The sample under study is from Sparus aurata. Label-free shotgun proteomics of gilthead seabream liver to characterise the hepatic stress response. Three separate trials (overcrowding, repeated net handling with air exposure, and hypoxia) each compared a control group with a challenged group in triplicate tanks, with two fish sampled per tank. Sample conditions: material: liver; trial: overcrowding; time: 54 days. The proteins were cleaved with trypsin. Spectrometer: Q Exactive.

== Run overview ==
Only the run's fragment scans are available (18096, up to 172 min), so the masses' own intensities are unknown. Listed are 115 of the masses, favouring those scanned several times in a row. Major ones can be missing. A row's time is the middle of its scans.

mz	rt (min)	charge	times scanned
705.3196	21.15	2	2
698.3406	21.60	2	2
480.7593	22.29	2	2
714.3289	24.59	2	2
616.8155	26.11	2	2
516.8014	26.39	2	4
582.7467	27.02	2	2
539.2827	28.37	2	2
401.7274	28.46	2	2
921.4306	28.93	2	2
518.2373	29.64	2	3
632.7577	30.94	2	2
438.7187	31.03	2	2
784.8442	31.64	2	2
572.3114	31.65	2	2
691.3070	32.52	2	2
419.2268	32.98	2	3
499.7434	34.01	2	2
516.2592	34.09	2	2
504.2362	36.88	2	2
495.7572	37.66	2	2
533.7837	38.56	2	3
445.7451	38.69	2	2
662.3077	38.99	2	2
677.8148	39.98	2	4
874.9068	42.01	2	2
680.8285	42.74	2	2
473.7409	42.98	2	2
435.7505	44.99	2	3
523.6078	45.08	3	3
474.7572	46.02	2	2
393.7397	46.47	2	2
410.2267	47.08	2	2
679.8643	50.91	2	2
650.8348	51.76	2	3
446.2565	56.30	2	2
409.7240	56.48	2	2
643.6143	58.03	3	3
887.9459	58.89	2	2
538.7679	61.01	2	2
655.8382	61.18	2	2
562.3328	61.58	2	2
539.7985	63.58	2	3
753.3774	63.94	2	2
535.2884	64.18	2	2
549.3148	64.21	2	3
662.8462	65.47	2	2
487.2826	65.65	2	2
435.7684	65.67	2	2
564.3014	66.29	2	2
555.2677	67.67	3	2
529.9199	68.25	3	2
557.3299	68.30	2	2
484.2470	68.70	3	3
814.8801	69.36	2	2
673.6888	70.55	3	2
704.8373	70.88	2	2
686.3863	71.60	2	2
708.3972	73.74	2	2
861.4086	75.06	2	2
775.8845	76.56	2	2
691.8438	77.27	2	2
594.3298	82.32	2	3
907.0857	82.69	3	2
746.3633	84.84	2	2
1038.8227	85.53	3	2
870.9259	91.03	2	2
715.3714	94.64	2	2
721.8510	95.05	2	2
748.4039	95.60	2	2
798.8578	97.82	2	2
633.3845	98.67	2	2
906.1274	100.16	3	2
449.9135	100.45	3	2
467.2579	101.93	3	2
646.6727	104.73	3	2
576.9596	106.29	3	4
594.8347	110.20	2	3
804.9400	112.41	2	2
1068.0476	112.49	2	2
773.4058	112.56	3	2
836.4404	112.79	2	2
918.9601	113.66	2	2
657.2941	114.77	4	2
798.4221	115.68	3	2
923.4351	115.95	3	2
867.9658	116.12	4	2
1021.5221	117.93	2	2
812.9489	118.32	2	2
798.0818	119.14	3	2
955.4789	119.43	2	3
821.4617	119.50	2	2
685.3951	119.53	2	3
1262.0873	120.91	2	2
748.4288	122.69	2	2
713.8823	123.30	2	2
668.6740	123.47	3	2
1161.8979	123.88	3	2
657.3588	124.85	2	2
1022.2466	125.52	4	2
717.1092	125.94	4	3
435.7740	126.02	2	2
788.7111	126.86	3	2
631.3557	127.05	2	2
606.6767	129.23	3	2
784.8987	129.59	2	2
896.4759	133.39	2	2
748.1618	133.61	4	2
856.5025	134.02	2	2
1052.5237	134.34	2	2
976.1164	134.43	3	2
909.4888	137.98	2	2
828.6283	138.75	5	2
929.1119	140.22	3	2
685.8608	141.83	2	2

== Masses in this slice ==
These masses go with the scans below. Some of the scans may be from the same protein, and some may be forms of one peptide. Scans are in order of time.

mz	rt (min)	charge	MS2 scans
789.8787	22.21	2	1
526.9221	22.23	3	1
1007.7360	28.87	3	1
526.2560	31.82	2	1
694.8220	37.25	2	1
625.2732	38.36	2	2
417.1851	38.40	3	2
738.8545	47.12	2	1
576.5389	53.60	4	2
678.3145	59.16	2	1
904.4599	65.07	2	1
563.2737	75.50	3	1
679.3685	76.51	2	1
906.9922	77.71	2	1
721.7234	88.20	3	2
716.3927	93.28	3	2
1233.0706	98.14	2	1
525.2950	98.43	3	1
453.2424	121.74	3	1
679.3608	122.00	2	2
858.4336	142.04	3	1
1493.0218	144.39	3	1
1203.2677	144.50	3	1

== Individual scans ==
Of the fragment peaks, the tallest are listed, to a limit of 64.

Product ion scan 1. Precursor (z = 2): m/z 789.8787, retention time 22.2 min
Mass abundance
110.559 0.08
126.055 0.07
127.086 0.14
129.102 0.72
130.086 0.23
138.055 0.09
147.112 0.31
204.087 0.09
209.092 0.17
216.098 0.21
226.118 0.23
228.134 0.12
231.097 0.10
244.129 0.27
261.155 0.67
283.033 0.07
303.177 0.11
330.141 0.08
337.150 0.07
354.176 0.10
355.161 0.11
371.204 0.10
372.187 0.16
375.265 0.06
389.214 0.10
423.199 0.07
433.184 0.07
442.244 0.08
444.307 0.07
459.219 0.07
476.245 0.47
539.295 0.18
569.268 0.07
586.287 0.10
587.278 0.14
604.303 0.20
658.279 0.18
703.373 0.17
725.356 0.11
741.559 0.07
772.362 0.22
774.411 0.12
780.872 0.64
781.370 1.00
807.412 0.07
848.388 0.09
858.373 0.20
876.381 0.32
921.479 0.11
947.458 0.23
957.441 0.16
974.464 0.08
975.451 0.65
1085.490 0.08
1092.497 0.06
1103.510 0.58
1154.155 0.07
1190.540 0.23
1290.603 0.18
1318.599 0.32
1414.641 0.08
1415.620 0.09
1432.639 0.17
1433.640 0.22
Proposed sequence: EEQDRFAVQSQNK
ID confidence: 0.99
From: Acetyl-CoA acetyltransferase 2 (ACAT2, A0A671V261)
Annotated peaks:
129.102	y1-H2O
130.086	y1-NH3
147.112	y1
216.098	int QS
228.134	int VQ
231.097	a2
244.129	y2-NH3
261.155	y2
330.141	int SQN
371.204	y3-H2O
372.187	y3-NH3
389.214	y3
459.219	y4-NH3
476.245	y4
539.295	y9++
586.287	y5-H2O
587.278	y5-NH3
604.303	y5
658.279	b5
703.373	y6
725.356	y12++
774.411	y7
780.872	parent-H2O++
781.370	parent-NH3++
848.388	a7
858.373	b7-H2O
876.381	b7
921.479	y8
947.458	a8
957.441	b8-H2O
975.451	b8
1085.490	b9-H2O
1103.510	b9
1190.540	b10
1290.603	a11
1318.599	b11
1414.641	b12-H2O
1415.620	b12-NH3
1432.639	b12
1433.640	b12 isotope

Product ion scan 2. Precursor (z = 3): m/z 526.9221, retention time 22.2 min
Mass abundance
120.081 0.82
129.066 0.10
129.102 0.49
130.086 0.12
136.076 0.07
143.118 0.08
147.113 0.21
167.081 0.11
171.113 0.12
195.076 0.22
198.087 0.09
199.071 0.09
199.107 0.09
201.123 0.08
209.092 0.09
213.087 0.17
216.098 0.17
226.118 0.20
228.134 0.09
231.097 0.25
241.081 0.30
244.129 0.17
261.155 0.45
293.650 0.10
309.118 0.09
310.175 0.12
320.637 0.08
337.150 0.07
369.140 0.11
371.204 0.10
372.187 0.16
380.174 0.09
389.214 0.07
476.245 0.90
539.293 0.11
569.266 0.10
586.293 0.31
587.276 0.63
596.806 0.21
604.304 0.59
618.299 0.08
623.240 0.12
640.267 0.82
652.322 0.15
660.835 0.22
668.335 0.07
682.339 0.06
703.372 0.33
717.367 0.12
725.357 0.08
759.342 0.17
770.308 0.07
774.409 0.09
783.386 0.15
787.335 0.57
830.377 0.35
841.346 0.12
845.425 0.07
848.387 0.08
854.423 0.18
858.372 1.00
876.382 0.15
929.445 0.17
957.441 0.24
The same neutral mass as scan 1, at another charge and at about the same time. Recurring here: that scan's y2, y3, y4, y5, y6, y7, y9++ and y12++.
Proposed sequence: EEQDRFAVQSQNK
ID confidence: 0.99
From: Acetyl-CoA acetyltransferase 2 (ACAT2, A0A671V261)
Annotated peaks:
120.081	F immonium
129.102	y1-H2O
130.086	y1-NH3
143.118	int AV-CO
147.113	y1
171.113	int AV
198.087	int QS-H2O
216.098	int QS
228.134	int VQ
231.097	a2
241.081	b2-H2O
244.129	y2-NH3
261.155	y2
293.650	y5-H2O++
320.637	b5-H2O++
369.140	b3-H2O
371.204	y3-H2O
372.187	y3-NH3
389.214	y3
476.245	y4
539.293	y9++
586.293	y5-H2O
587.276	y5-NH3
596.806	y10++
604.304	y5
640.267	b5-H2O
652.322	y11-NH3++
660.835	y11++
703.372	y6
725.357	y12++
774.409	y7
787.335	b6-H2O
848.387	a7
858.372	b7-H2O
876.382	b7
957.441	b8-H2O

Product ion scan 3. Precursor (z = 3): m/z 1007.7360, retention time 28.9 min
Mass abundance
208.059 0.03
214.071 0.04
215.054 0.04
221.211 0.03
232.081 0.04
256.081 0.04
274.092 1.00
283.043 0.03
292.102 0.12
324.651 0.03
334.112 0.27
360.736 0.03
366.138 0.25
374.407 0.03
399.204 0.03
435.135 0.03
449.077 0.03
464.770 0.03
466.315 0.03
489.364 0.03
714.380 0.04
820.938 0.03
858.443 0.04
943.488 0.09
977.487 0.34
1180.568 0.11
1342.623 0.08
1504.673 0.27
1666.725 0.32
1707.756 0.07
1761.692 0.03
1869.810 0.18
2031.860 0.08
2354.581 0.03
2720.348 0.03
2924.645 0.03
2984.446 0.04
Proposed sequence: no confident match

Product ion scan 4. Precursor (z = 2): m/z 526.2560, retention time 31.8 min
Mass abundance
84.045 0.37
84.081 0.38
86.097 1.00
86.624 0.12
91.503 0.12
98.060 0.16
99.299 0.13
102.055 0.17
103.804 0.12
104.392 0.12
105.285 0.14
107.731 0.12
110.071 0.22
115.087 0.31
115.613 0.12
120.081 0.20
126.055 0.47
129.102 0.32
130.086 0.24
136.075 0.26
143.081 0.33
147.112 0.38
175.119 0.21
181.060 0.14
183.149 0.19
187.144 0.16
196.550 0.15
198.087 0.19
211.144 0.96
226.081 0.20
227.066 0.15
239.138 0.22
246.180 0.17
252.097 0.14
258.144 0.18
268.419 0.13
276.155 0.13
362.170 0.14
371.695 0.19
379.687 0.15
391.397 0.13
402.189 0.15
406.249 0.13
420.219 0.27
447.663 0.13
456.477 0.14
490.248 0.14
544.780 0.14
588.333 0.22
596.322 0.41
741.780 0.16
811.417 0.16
Proposed sequence: none found

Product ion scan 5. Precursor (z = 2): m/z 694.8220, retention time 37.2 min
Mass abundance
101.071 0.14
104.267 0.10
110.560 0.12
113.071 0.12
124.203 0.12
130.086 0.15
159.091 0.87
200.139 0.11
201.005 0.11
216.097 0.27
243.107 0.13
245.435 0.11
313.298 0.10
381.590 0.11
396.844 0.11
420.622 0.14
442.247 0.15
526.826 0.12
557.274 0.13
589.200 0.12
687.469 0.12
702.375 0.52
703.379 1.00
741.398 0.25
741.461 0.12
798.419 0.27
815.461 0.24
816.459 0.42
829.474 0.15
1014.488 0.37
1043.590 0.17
Proposed sequence: GMWSEGGGTHTIR
ID confidence: 0.90
From: Staphylococcal nuclease domain-containing protein (SND1, A0A671Z3A8)
Annotated peaks:
159.091	W immonium
216.097	int GGT
741.398	y7
798.419	y8
1014.488	y10

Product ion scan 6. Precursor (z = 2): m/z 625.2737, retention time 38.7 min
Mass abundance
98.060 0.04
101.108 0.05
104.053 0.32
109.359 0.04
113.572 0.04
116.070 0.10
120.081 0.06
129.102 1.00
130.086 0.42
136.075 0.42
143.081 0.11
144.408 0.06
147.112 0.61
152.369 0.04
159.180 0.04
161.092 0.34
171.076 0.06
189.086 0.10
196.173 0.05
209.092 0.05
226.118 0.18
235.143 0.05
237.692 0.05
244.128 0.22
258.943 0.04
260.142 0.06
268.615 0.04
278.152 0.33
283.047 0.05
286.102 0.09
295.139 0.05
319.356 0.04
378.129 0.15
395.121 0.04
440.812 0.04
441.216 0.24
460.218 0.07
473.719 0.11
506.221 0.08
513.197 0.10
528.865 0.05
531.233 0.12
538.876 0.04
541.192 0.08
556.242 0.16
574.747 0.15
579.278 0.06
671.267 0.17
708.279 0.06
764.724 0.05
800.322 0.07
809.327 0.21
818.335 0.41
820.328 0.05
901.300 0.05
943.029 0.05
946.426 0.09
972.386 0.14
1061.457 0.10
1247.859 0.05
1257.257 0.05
Proposed sequence: TSDKFDDYMK
ID confidence: 0.99
From: Cellular retinoic acid-binding protein 1 (H-FABP, M9P0N9)
Annotated peaks:
101.108	K immonium
104.053	M immonium
120.081	F immonium
129.102	y1-H2O
130.086	y1-NH3
136.075	Y immonium
147.112	y1
161.092	a2
171.076	b2-H2O
189.086	b2
244.128	int DK
260.142	y2-H2O
278.152	y2
286.102	b3-H2O
378.129	int FDD
441.216	y3
473.719	y7++
506.221	int DKFD
531.233	y8++
541.192	int FDDY
556.242	y4
574.747	y9++
579.278	b5
671.267	y5
800.322	y6-H2O
809.327	b7
818.335	y6
946.426	y7
972.386	b8
1061.457	y8

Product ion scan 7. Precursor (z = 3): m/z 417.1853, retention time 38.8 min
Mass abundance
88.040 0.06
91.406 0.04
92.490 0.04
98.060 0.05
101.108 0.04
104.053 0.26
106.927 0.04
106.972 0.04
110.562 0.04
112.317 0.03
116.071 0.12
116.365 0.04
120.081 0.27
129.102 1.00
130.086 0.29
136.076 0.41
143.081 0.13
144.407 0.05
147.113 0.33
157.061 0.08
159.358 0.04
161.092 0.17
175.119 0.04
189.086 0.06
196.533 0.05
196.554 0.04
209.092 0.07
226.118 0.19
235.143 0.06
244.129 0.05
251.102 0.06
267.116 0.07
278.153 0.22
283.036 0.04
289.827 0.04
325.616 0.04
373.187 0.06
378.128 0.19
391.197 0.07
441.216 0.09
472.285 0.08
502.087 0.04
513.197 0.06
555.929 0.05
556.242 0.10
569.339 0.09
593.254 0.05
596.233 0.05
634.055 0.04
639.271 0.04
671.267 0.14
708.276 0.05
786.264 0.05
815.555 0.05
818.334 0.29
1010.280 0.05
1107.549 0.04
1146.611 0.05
The same neutral mass as scan 6, at another charge and at about the same time. The peaks in common include that scan's b2, y1, y2, y3, y4, y5 and y6.
Proposed sequence: TSDKFDDYMK
ID confidence: 0.99
From: Cellular retinoic acid-binding protein 1 (H-FABP, M9P0N9)
Annotated peaks:
88.040	D immonium
101.108	K immonium
104.053	M immonium
120.081	F immonium
129.102	y1-H2O
130.086	y1-NH3
136.076	Y immonium
147.113	y1
161.092	a2
189.086	b2
244.129	int DK
278.153	y2
378.128	int FDD
391.197	int DKF
441.216	y3
556.242	y4
671.267	y5
818.334	y6

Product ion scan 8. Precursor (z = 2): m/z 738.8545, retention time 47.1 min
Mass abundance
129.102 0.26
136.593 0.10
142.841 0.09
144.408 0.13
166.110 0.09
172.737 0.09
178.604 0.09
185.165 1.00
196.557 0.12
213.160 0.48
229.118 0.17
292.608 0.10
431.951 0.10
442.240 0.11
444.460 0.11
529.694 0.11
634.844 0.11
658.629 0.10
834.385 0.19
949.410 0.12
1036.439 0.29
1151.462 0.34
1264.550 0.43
Proposed sequence: LVLDSDSQEEVDK
ID confidence: 0.90
From: FAD synthase (FLAD1, A0A671W929)
Annotated peaks:
129.102	y1-H2O
185.165	a2
213.160	b2
229.118	int LD
834.385	y7
949.410	y8
1036.439	y9
1151.462	y10
1264.550	y11

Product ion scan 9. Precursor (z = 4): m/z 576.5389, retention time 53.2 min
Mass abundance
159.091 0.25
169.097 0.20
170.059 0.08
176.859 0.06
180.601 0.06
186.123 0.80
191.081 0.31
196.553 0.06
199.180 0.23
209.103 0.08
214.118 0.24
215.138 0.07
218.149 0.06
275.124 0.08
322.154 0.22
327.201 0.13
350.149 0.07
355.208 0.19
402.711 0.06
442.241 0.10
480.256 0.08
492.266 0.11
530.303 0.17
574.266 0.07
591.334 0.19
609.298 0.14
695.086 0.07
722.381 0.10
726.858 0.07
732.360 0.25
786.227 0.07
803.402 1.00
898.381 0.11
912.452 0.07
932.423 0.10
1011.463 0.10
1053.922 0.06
Proposed sequence: NVIIWGNHSSTQYPDVHHAK
ID confidence: 0.90
From: Malate dehydrogenase (MDH1, A0A671TE49)
Annotated peaks:
159.091	W immonium
186.123	a2
209.103	int HA
214.118	b2
218.149	y2
275.124	int HH
327.201	b3
355.208	y3
492.266	y4
591.334	y5
932.423	y16++

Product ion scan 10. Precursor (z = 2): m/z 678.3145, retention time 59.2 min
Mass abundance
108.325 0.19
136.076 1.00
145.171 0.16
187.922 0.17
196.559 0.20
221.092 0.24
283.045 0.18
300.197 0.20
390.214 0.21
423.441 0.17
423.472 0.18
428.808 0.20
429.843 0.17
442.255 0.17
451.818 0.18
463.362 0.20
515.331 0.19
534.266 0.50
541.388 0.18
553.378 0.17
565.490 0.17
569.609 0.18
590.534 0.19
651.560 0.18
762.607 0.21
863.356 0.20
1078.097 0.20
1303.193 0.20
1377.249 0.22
Proposed sequence: YGGSETNLGSWGK
ID confidence: 0.90
From: Glucosidase 2 subunit beta (PRKCSH, A0A671V788)
Annotated peaks:
136.076	Y immonium
221.092	b2
390.214	y3
534.266	y5

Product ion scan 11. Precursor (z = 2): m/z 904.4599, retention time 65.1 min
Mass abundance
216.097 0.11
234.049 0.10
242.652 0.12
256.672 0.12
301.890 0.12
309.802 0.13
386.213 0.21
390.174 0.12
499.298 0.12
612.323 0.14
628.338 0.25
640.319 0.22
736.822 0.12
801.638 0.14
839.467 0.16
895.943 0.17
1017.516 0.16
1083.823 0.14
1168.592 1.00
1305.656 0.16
Proposed sequence: LFNQHPTLNDELPNR
ID confidence: 0.90
From: a variant or close relative of Flavin-containing monooxygenase (LOC115592073, A0A671V0K1)
Annotated peaks:
386.213	y3
390.174	int FNQ
499.298	y4
612.323	a5
628.338	y5
640.319	b5
895.943	parent-NH3++
1168.592	y10
1305.656	y11

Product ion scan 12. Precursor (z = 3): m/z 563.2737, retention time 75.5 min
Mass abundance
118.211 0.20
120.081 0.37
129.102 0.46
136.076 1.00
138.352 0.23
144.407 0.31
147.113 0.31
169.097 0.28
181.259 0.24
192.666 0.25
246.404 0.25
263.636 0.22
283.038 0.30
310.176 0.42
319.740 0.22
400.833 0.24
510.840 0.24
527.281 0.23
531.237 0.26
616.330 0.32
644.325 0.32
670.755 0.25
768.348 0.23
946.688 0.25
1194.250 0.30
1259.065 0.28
Proposed sequence: KEDGTLLYDDIDYK
ID confidence: 0.90
From: alcohol dehydrogenase (NADP(+)) (AKR1A1, A0A671UXD9)
Annotated peaks:
129.102	y1-H2O
136.076	Y immonium
147.113	y1
310.176	y2
531.237	b5
616.330	a6
644.325	b6
768.348	y6

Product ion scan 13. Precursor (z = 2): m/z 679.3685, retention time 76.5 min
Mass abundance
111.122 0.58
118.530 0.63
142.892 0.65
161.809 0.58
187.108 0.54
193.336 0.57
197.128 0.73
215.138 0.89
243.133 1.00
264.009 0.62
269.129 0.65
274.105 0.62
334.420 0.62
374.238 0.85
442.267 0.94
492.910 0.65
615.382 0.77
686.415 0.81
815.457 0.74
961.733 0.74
Proposed sequence: ELSNVEALQNLK
ID confidence: 0.90
From: Acidic leucine-rich nuclear phosphoprotein 32 family member (ANP32E, A0A671UMS9)
Annotated peaks:
215.138	a2
243.133	b2
374.238	y3
615.382	y5
686.415	y6
815.457	y7

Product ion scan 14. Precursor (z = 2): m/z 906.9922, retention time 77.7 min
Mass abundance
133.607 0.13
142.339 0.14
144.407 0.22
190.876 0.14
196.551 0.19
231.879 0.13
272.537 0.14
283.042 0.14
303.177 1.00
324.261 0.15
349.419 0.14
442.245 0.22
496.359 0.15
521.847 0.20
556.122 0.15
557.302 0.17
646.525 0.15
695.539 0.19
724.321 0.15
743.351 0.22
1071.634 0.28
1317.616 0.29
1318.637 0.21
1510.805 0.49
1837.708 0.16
Proposed sequence: ILIRPIYSNPPMN[Deamidated]GAR
ID confidence: 0.30
From: Aspartate aminotransferase (GOT2, A0A671UCE4), if the peptide is right
Annotated peaks:
303.177	y3
496.359	b4
743.351	y7
1317.616	y12
1510.805	b13

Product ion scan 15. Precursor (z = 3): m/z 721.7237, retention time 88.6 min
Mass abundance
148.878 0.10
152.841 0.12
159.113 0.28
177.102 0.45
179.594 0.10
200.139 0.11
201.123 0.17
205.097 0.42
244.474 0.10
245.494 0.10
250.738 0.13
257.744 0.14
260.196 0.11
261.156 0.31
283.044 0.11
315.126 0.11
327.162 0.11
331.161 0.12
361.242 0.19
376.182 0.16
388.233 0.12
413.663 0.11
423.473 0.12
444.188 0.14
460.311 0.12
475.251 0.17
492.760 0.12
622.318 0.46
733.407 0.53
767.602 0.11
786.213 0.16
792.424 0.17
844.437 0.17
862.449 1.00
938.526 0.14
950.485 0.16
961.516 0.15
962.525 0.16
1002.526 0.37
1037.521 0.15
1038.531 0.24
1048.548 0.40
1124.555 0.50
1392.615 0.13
Proposed sequence: VGGM[Oxidation]TKPTTLISVEGDTVTLK
ID confidence: 0.90
From: Cellular retinoic acid-binding protein 1 (H-FABP, M9P0N9)
Annotated peaks:
260.196	y2
361.242	y3
444.188	b5-H2O
460.311	y4
492.760	b10-H2O++
733.407	y7
844.437	y8-H2O
862.449	y8
938.526	b10-CH4SO
961.516	y9
962.525	y9 isotope
1002.526	b10
1048.548	y10

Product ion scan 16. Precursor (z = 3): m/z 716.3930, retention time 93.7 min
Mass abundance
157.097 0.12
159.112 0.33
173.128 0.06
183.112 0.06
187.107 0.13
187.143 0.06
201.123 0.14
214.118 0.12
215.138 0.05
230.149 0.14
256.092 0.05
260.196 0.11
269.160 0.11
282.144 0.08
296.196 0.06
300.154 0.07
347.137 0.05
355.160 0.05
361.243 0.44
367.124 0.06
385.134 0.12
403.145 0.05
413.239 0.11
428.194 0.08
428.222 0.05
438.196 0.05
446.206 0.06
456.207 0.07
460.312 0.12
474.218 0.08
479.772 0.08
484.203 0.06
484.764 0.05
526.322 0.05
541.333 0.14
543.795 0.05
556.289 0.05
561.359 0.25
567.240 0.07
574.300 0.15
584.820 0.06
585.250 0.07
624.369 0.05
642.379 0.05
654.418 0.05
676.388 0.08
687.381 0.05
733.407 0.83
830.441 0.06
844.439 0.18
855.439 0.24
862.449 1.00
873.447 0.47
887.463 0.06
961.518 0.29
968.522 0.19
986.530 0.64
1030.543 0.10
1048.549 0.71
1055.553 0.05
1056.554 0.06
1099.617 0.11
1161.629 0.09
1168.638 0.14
Relative to scan 15, this peptide measures about 15.99 Da lighter. Recurring here: scan 15's y2, y3, y4, y7, y8, y9 and y10. Shifted by that mass: that scan's b10 to 986.530.
Proposed sequence: VGGMTKPTTLISVEGDTVTLK
ID confidence: 0.99
From: Cellular retinoic acid-binding protein 1 (H-FABP, M9P0N9)
Annotated peaks:
157.097	b2
159.112	int SV-CO
173.128	int IS-CO
183.112	int IS-H2O
187.107	int SV
187.143	int TL-CO
201.123	int IS
214.118	b3
215.138	int TL
230.149	int TK
260.196	y2
282.144	int PTT-H2O
300.154	int PTT
347.137	int GGMT
361.243	y3
403.145	int EGDT
413.239	int PTTL
428.194	b5-H2O
428.222	b9-H2O++
446.206	b5
460.312	y4
484.764	b10-H2O++
526.322	int PTTLI
556.289	b6-H2O
561.359	y5
574.300	b6
584.820	b12-H2O++
676.388	y6
733.407	y7
855.439	b9-H2O
862.449	y8
873.447	b9
961.518	y9
968.522	b10-H2O
986.530	b10
1030.543	y10-H2O
1048.549	y10
1099.617	b11
1161.629	y11
1168.638	b12-H2O

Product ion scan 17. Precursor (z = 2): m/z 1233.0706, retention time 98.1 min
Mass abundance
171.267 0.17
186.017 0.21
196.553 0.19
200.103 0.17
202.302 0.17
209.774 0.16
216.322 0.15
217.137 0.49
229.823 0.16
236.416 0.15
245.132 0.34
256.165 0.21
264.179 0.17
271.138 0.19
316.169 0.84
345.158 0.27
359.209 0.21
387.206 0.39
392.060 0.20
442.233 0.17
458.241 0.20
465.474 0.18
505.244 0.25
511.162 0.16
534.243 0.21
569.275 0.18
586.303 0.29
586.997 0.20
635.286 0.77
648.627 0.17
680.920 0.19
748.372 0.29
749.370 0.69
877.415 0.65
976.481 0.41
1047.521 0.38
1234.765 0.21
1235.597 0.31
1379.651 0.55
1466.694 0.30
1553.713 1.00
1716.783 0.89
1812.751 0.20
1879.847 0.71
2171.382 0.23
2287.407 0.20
Proposed sequence: MIAAAQYYSSGSSTAVELTEEEK
ID confidence: 0.99
From: Aldehyde dehydrogenase 1 family member L1 (ALDH1L1, A0A671UEE5)
Annotated peaks:
200.103	int AQ
217.137	a2
245.132	b2
256.165	int IAA
316.169	b3
359.209	a4
387.206	b4
458.241	b5
534.243	y4
569.275	b6-NH3
586.303	b6
635.286	y5
748.372	y6
749.370	b7
877.415	y7
976.481	y8
1047.521	y9
1235.597	y11
1379.651	y13
1466.694	y14
1553.713	y15
1716.783	y16
1879.847	y17

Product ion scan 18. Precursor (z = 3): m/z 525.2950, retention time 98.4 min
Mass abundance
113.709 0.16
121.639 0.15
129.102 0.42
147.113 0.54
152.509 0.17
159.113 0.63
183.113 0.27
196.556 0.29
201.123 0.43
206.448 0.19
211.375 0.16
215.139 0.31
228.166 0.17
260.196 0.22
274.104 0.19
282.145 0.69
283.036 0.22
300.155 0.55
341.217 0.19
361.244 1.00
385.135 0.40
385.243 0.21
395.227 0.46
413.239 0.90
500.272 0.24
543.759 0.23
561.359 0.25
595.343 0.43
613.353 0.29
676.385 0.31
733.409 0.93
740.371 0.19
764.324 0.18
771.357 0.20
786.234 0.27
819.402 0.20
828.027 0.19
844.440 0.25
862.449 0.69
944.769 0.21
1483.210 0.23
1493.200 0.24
Compared with scan 16, this peptide measures about 573.29 Da lighter. Recurring here: scan 16's y2, y3, y5, y6, y7 and y8. Shifted by that mass: that scan's b9 to 300.155 (b3 here), b10 to 413.239 (b4 here).
Proposed sequence: PTTLISVEGDTVTLK
ID confidence: 0.99
From: Cellular retinoic acid-binding protein 1 (H-FABP, M9P0N9)
Annotated peaks:
129.102	y1-H2O
147.113	y1
183.113	int IS-H2O
201.123	int IS
215.139	int TL
260.196	y2
274.104	int GDT
282.145	b3-H2O
300.155	b3
361.244	y3
385.243	a4
395.227	b4-H2O
413.239	b4
561.359	y5
595.343	b6-H2O
613.353	b6
676.385	y6
733.409	y7
844.440	y8-H2O
862.449	y8

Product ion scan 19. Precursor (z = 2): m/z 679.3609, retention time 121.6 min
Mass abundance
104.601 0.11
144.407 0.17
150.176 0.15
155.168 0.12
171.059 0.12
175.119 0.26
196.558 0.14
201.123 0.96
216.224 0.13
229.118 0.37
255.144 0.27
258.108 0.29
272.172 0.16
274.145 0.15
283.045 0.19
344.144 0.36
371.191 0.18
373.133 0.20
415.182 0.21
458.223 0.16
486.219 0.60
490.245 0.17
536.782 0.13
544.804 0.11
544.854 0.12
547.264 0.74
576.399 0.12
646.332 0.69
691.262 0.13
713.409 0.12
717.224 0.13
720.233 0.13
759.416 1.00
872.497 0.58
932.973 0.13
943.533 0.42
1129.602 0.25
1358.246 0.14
Proposed sequence: DIDAAILVGSMPR
ID confidence: 0.80
Alternative assignments: DLDAAILVGSMPR 0.15
From: Malate dehydrogenase (MDH1, A0A671TE49)
Annotated peaks, assuming the first:
175.119	y1
201.123	a2
229.118	b2
255.144	y2-NH3
258.108	int DAA
272.172	y2
344.144	b3
371.191	int IDAA
415.182	b4
458.223	a5
486.219	b5
490.245	y4
547.264	y5
646.332	y6
759.416	y7
872.497	y8
943.533	y9
1129.602	y11

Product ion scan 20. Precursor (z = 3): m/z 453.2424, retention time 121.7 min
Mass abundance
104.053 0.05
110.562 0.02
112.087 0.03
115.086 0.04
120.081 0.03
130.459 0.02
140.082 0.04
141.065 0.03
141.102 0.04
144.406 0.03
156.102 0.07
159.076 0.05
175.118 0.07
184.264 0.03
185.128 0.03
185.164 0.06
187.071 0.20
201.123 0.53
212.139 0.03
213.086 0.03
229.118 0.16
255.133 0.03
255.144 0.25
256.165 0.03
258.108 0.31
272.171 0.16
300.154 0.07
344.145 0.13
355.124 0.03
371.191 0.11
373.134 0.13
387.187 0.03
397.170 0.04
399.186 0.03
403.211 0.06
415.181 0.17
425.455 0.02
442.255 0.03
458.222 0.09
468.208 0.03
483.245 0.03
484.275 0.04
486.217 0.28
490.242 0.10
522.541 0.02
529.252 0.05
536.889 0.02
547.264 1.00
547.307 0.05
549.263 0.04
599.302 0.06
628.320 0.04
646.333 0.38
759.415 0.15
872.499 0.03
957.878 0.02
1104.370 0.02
Proposed sequence: DIDAAILVGSMPR
ID confidence: 0.80
Alternative assignments: DLDAAILVGSMPR 0.15
From: Malate dehydrogenase (MDH1, A0A671TE49)
Annotated peaks, assuming the first:
104.053	M immonium
112.087	R-NH3 immonium
159.076	int DA-CO
175.118	y1
185.128	int AI
187.071	int DA
201.123	a2
229.118	b2
255.144	y2-NH3
256.165	int AAI
258.108	int DAA
272.171	y2
300.154	int IDA
344.145	b3
371.191	int IDAA
387.187	a4
397.170	b4-H2O
403.211	y3
415.181	b4
458.222	a5
468.208	b5-H2O
486.217	b5
490.242	y4
529.252	y5-H2O
547.264	y5
599.302	b6
628.320	y6-H2O
646.333	y6
759.415	y7
872.499	y8

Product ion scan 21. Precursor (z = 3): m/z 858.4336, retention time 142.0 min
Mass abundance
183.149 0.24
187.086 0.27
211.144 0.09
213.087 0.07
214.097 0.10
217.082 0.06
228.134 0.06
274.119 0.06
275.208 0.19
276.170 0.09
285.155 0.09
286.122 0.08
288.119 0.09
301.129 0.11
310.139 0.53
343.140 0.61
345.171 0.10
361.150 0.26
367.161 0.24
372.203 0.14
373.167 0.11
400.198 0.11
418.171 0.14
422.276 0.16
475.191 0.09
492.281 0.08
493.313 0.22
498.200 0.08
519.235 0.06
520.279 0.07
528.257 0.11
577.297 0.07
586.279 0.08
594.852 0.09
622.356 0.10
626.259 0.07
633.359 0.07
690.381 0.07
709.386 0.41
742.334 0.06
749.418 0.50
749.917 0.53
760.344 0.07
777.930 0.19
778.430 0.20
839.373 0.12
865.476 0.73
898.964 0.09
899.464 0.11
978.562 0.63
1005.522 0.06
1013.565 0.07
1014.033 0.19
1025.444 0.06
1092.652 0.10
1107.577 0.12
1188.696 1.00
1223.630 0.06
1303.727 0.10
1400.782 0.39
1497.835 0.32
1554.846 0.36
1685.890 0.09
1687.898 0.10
Proposed sequence: SSWWGGVQMGPPDPILGVSEAFKK
ID confidence: 0.99
From: Aspartate aminotransferase (GOT2, A0A671UCE4)
Annotated peaks:
183.149	int PI-CO
211.144	int PI
213.087	int PD
217.082	int SE
228.134	int VQ
274.119	int SW
275.208	y2
276.170	int FK
285.155	int GVQ
286.122	int MGP
288.119	int SEA
301.129	int WGG
310.139	int PPD
343.140	b3-H2O
345.171	int WW-CO
361.150	b3
367.161	int GPPD
373.167	int WW
400.198	int WGGV
422.276	y3
493.313	y4
520.279	int PPDPI
594.852	y11++
622.356	y5
633.359	int PPDPIL
709.386	y6
742.334	b7-H2O
749.418	y14++
749.917	y14++ isotope
760.344	b7
777.930	y15++
778.430	y15++ isotope
865.476	y8
898.964	y17-NH3++
899.464	y17-NH3++ isotope
978.562	y9
1005.522	y20-NH3++
1014.033	y20++
1188.696	y11
1303.727	y12
1400.782	y13
1497.835	y14
1554.846	y15
1685.890	y16

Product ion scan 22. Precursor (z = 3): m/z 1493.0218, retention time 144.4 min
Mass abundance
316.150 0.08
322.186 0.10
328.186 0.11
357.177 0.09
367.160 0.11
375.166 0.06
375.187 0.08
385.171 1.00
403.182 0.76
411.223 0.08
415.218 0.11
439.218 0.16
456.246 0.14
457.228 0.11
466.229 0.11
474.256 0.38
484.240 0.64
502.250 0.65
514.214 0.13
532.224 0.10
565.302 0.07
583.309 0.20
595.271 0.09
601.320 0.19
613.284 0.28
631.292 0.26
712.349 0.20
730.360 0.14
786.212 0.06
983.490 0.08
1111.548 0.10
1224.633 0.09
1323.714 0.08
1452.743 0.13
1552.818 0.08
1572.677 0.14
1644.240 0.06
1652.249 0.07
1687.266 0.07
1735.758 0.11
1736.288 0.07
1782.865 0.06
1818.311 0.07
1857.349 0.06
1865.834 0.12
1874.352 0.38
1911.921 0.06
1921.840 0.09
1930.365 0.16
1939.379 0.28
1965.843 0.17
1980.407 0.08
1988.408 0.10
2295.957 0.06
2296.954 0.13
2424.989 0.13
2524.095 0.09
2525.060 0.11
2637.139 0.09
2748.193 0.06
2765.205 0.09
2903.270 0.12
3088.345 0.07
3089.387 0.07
Proposed sequence: none found

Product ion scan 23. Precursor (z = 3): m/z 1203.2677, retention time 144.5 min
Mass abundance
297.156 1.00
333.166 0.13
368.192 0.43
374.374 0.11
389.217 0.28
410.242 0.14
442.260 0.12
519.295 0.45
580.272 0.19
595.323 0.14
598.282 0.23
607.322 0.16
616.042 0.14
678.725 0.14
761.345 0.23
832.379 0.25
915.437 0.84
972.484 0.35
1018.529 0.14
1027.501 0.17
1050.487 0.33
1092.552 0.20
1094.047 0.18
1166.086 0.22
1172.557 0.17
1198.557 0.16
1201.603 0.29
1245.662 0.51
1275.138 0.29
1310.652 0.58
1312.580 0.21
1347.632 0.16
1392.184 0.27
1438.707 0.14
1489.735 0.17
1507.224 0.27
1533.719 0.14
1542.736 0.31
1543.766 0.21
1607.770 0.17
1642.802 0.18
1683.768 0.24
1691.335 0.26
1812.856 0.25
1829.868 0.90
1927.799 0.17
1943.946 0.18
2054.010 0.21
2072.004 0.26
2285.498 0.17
Proposed sequence: NLPAQATEYAFAFIQIPQDEDARADVVDC[Carbamidomethyl]IVK
ID confidence: 0.90
From: Staphylococcal nuclease domain-containing protein (SND1, A0A671Z3A8)
Annotated peaks:
297.156	int PAQ
368.192	int PAQA
389.217	int FIQ
410.242	int LPAQ
519.295	y4
595.323	b6
598.282	int PAQATE
915.437	y16++
1018.529	y9
1027.501	y18-NH3++
1092.552	y19++
1166.086	y20++
1201.603	y21++
1245.662	y11
1275.138	y22++
1310.652	y23++
1392.184	y24++
1489.735	y13
1507.224	y26++
1812.856	y16-NH3
1829.868	y16

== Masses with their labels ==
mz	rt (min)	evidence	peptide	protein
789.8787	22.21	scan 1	EEQDRFAVQSQNK	ACAT2
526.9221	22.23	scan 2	EEQDRFAVQSQNK	ACAT2
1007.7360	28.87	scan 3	unlabelled	-
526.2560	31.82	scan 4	unlabelled	-
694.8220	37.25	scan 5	GMWSEGGGTHTIR	SND1
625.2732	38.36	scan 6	TSDKFDDYMK	H-FABP
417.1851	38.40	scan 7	TSDKFDDYMK	H-FABP
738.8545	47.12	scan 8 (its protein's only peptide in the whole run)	LVLDSDSQEEVDK	FLAD1 (rests on one peptide)
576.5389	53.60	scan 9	NVIIWGNHSSTQYPDVHHAK	MDH1
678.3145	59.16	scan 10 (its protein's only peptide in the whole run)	YGGSETNLGSWGK	PRKCSH (rests on one peptide)
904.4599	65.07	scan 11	LFNQHPTLNDELPNR	a variant or close relative of Flavin-containing monooxygenase (A0A671V0K1)
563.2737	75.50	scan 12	KEDGTLLYDDIDYK	AKR1A1
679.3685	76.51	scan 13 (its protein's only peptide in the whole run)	ELSNVEALQNLK	ANP32E (rests on one peptide)
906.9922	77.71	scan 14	ILIRPIYSNPPMN[Deamidated]GAR (only a guess)	GOT2, if the peptide is right
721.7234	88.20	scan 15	VGGM[Oxidation]TKPTTLISVEGDTVTLK	H-FABP
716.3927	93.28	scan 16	VGGMTKPTTLISVEGDTVTLK	H-FABP
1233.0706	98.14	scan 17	MIAAAQYYSSGSSTAVELTEEEK	ALDH1L1
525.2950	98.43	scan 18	PTTLISVEGDTVTLK	H-FABP
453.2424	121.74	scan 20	DIDAAILVGSMPR (I or L uncertain)	MDH1
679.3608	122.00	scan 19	DIDAAILVGSMPR (I or L uncertain)	MDH1
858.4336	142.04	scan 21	SSWWGGVQMGPPDPILGVSEAFKK	GOT2
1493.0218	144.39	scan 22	unlabelled	-
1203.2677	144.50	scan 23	NLPAQATEYAFAFIQIPQDEDARADVVDC[Carbamidomethyl]IVK	SND1

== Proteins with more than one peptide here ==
- Scans 5 and 23: 2 peptides of Staphylococcal nuclease domain-containing protein (SND1, A0A671Z3A8). These scans cover residues 162-174 and 789-820 of its 911 residues.
- Scans 6, 7, 15, 16 and 18: 3 peptides of Cellular retinoic acid-binding protein 1 (H-FABP, M9P0N9). These scans cover residues 13-22 and 33-53 of its 133 residues.
- Scans 9, 19 and 20: 2 peptides of Malate dehydrogenase (MDH1, A0A671TE49). These scans cover residues 98-110 and 198-217 of its 351 residues.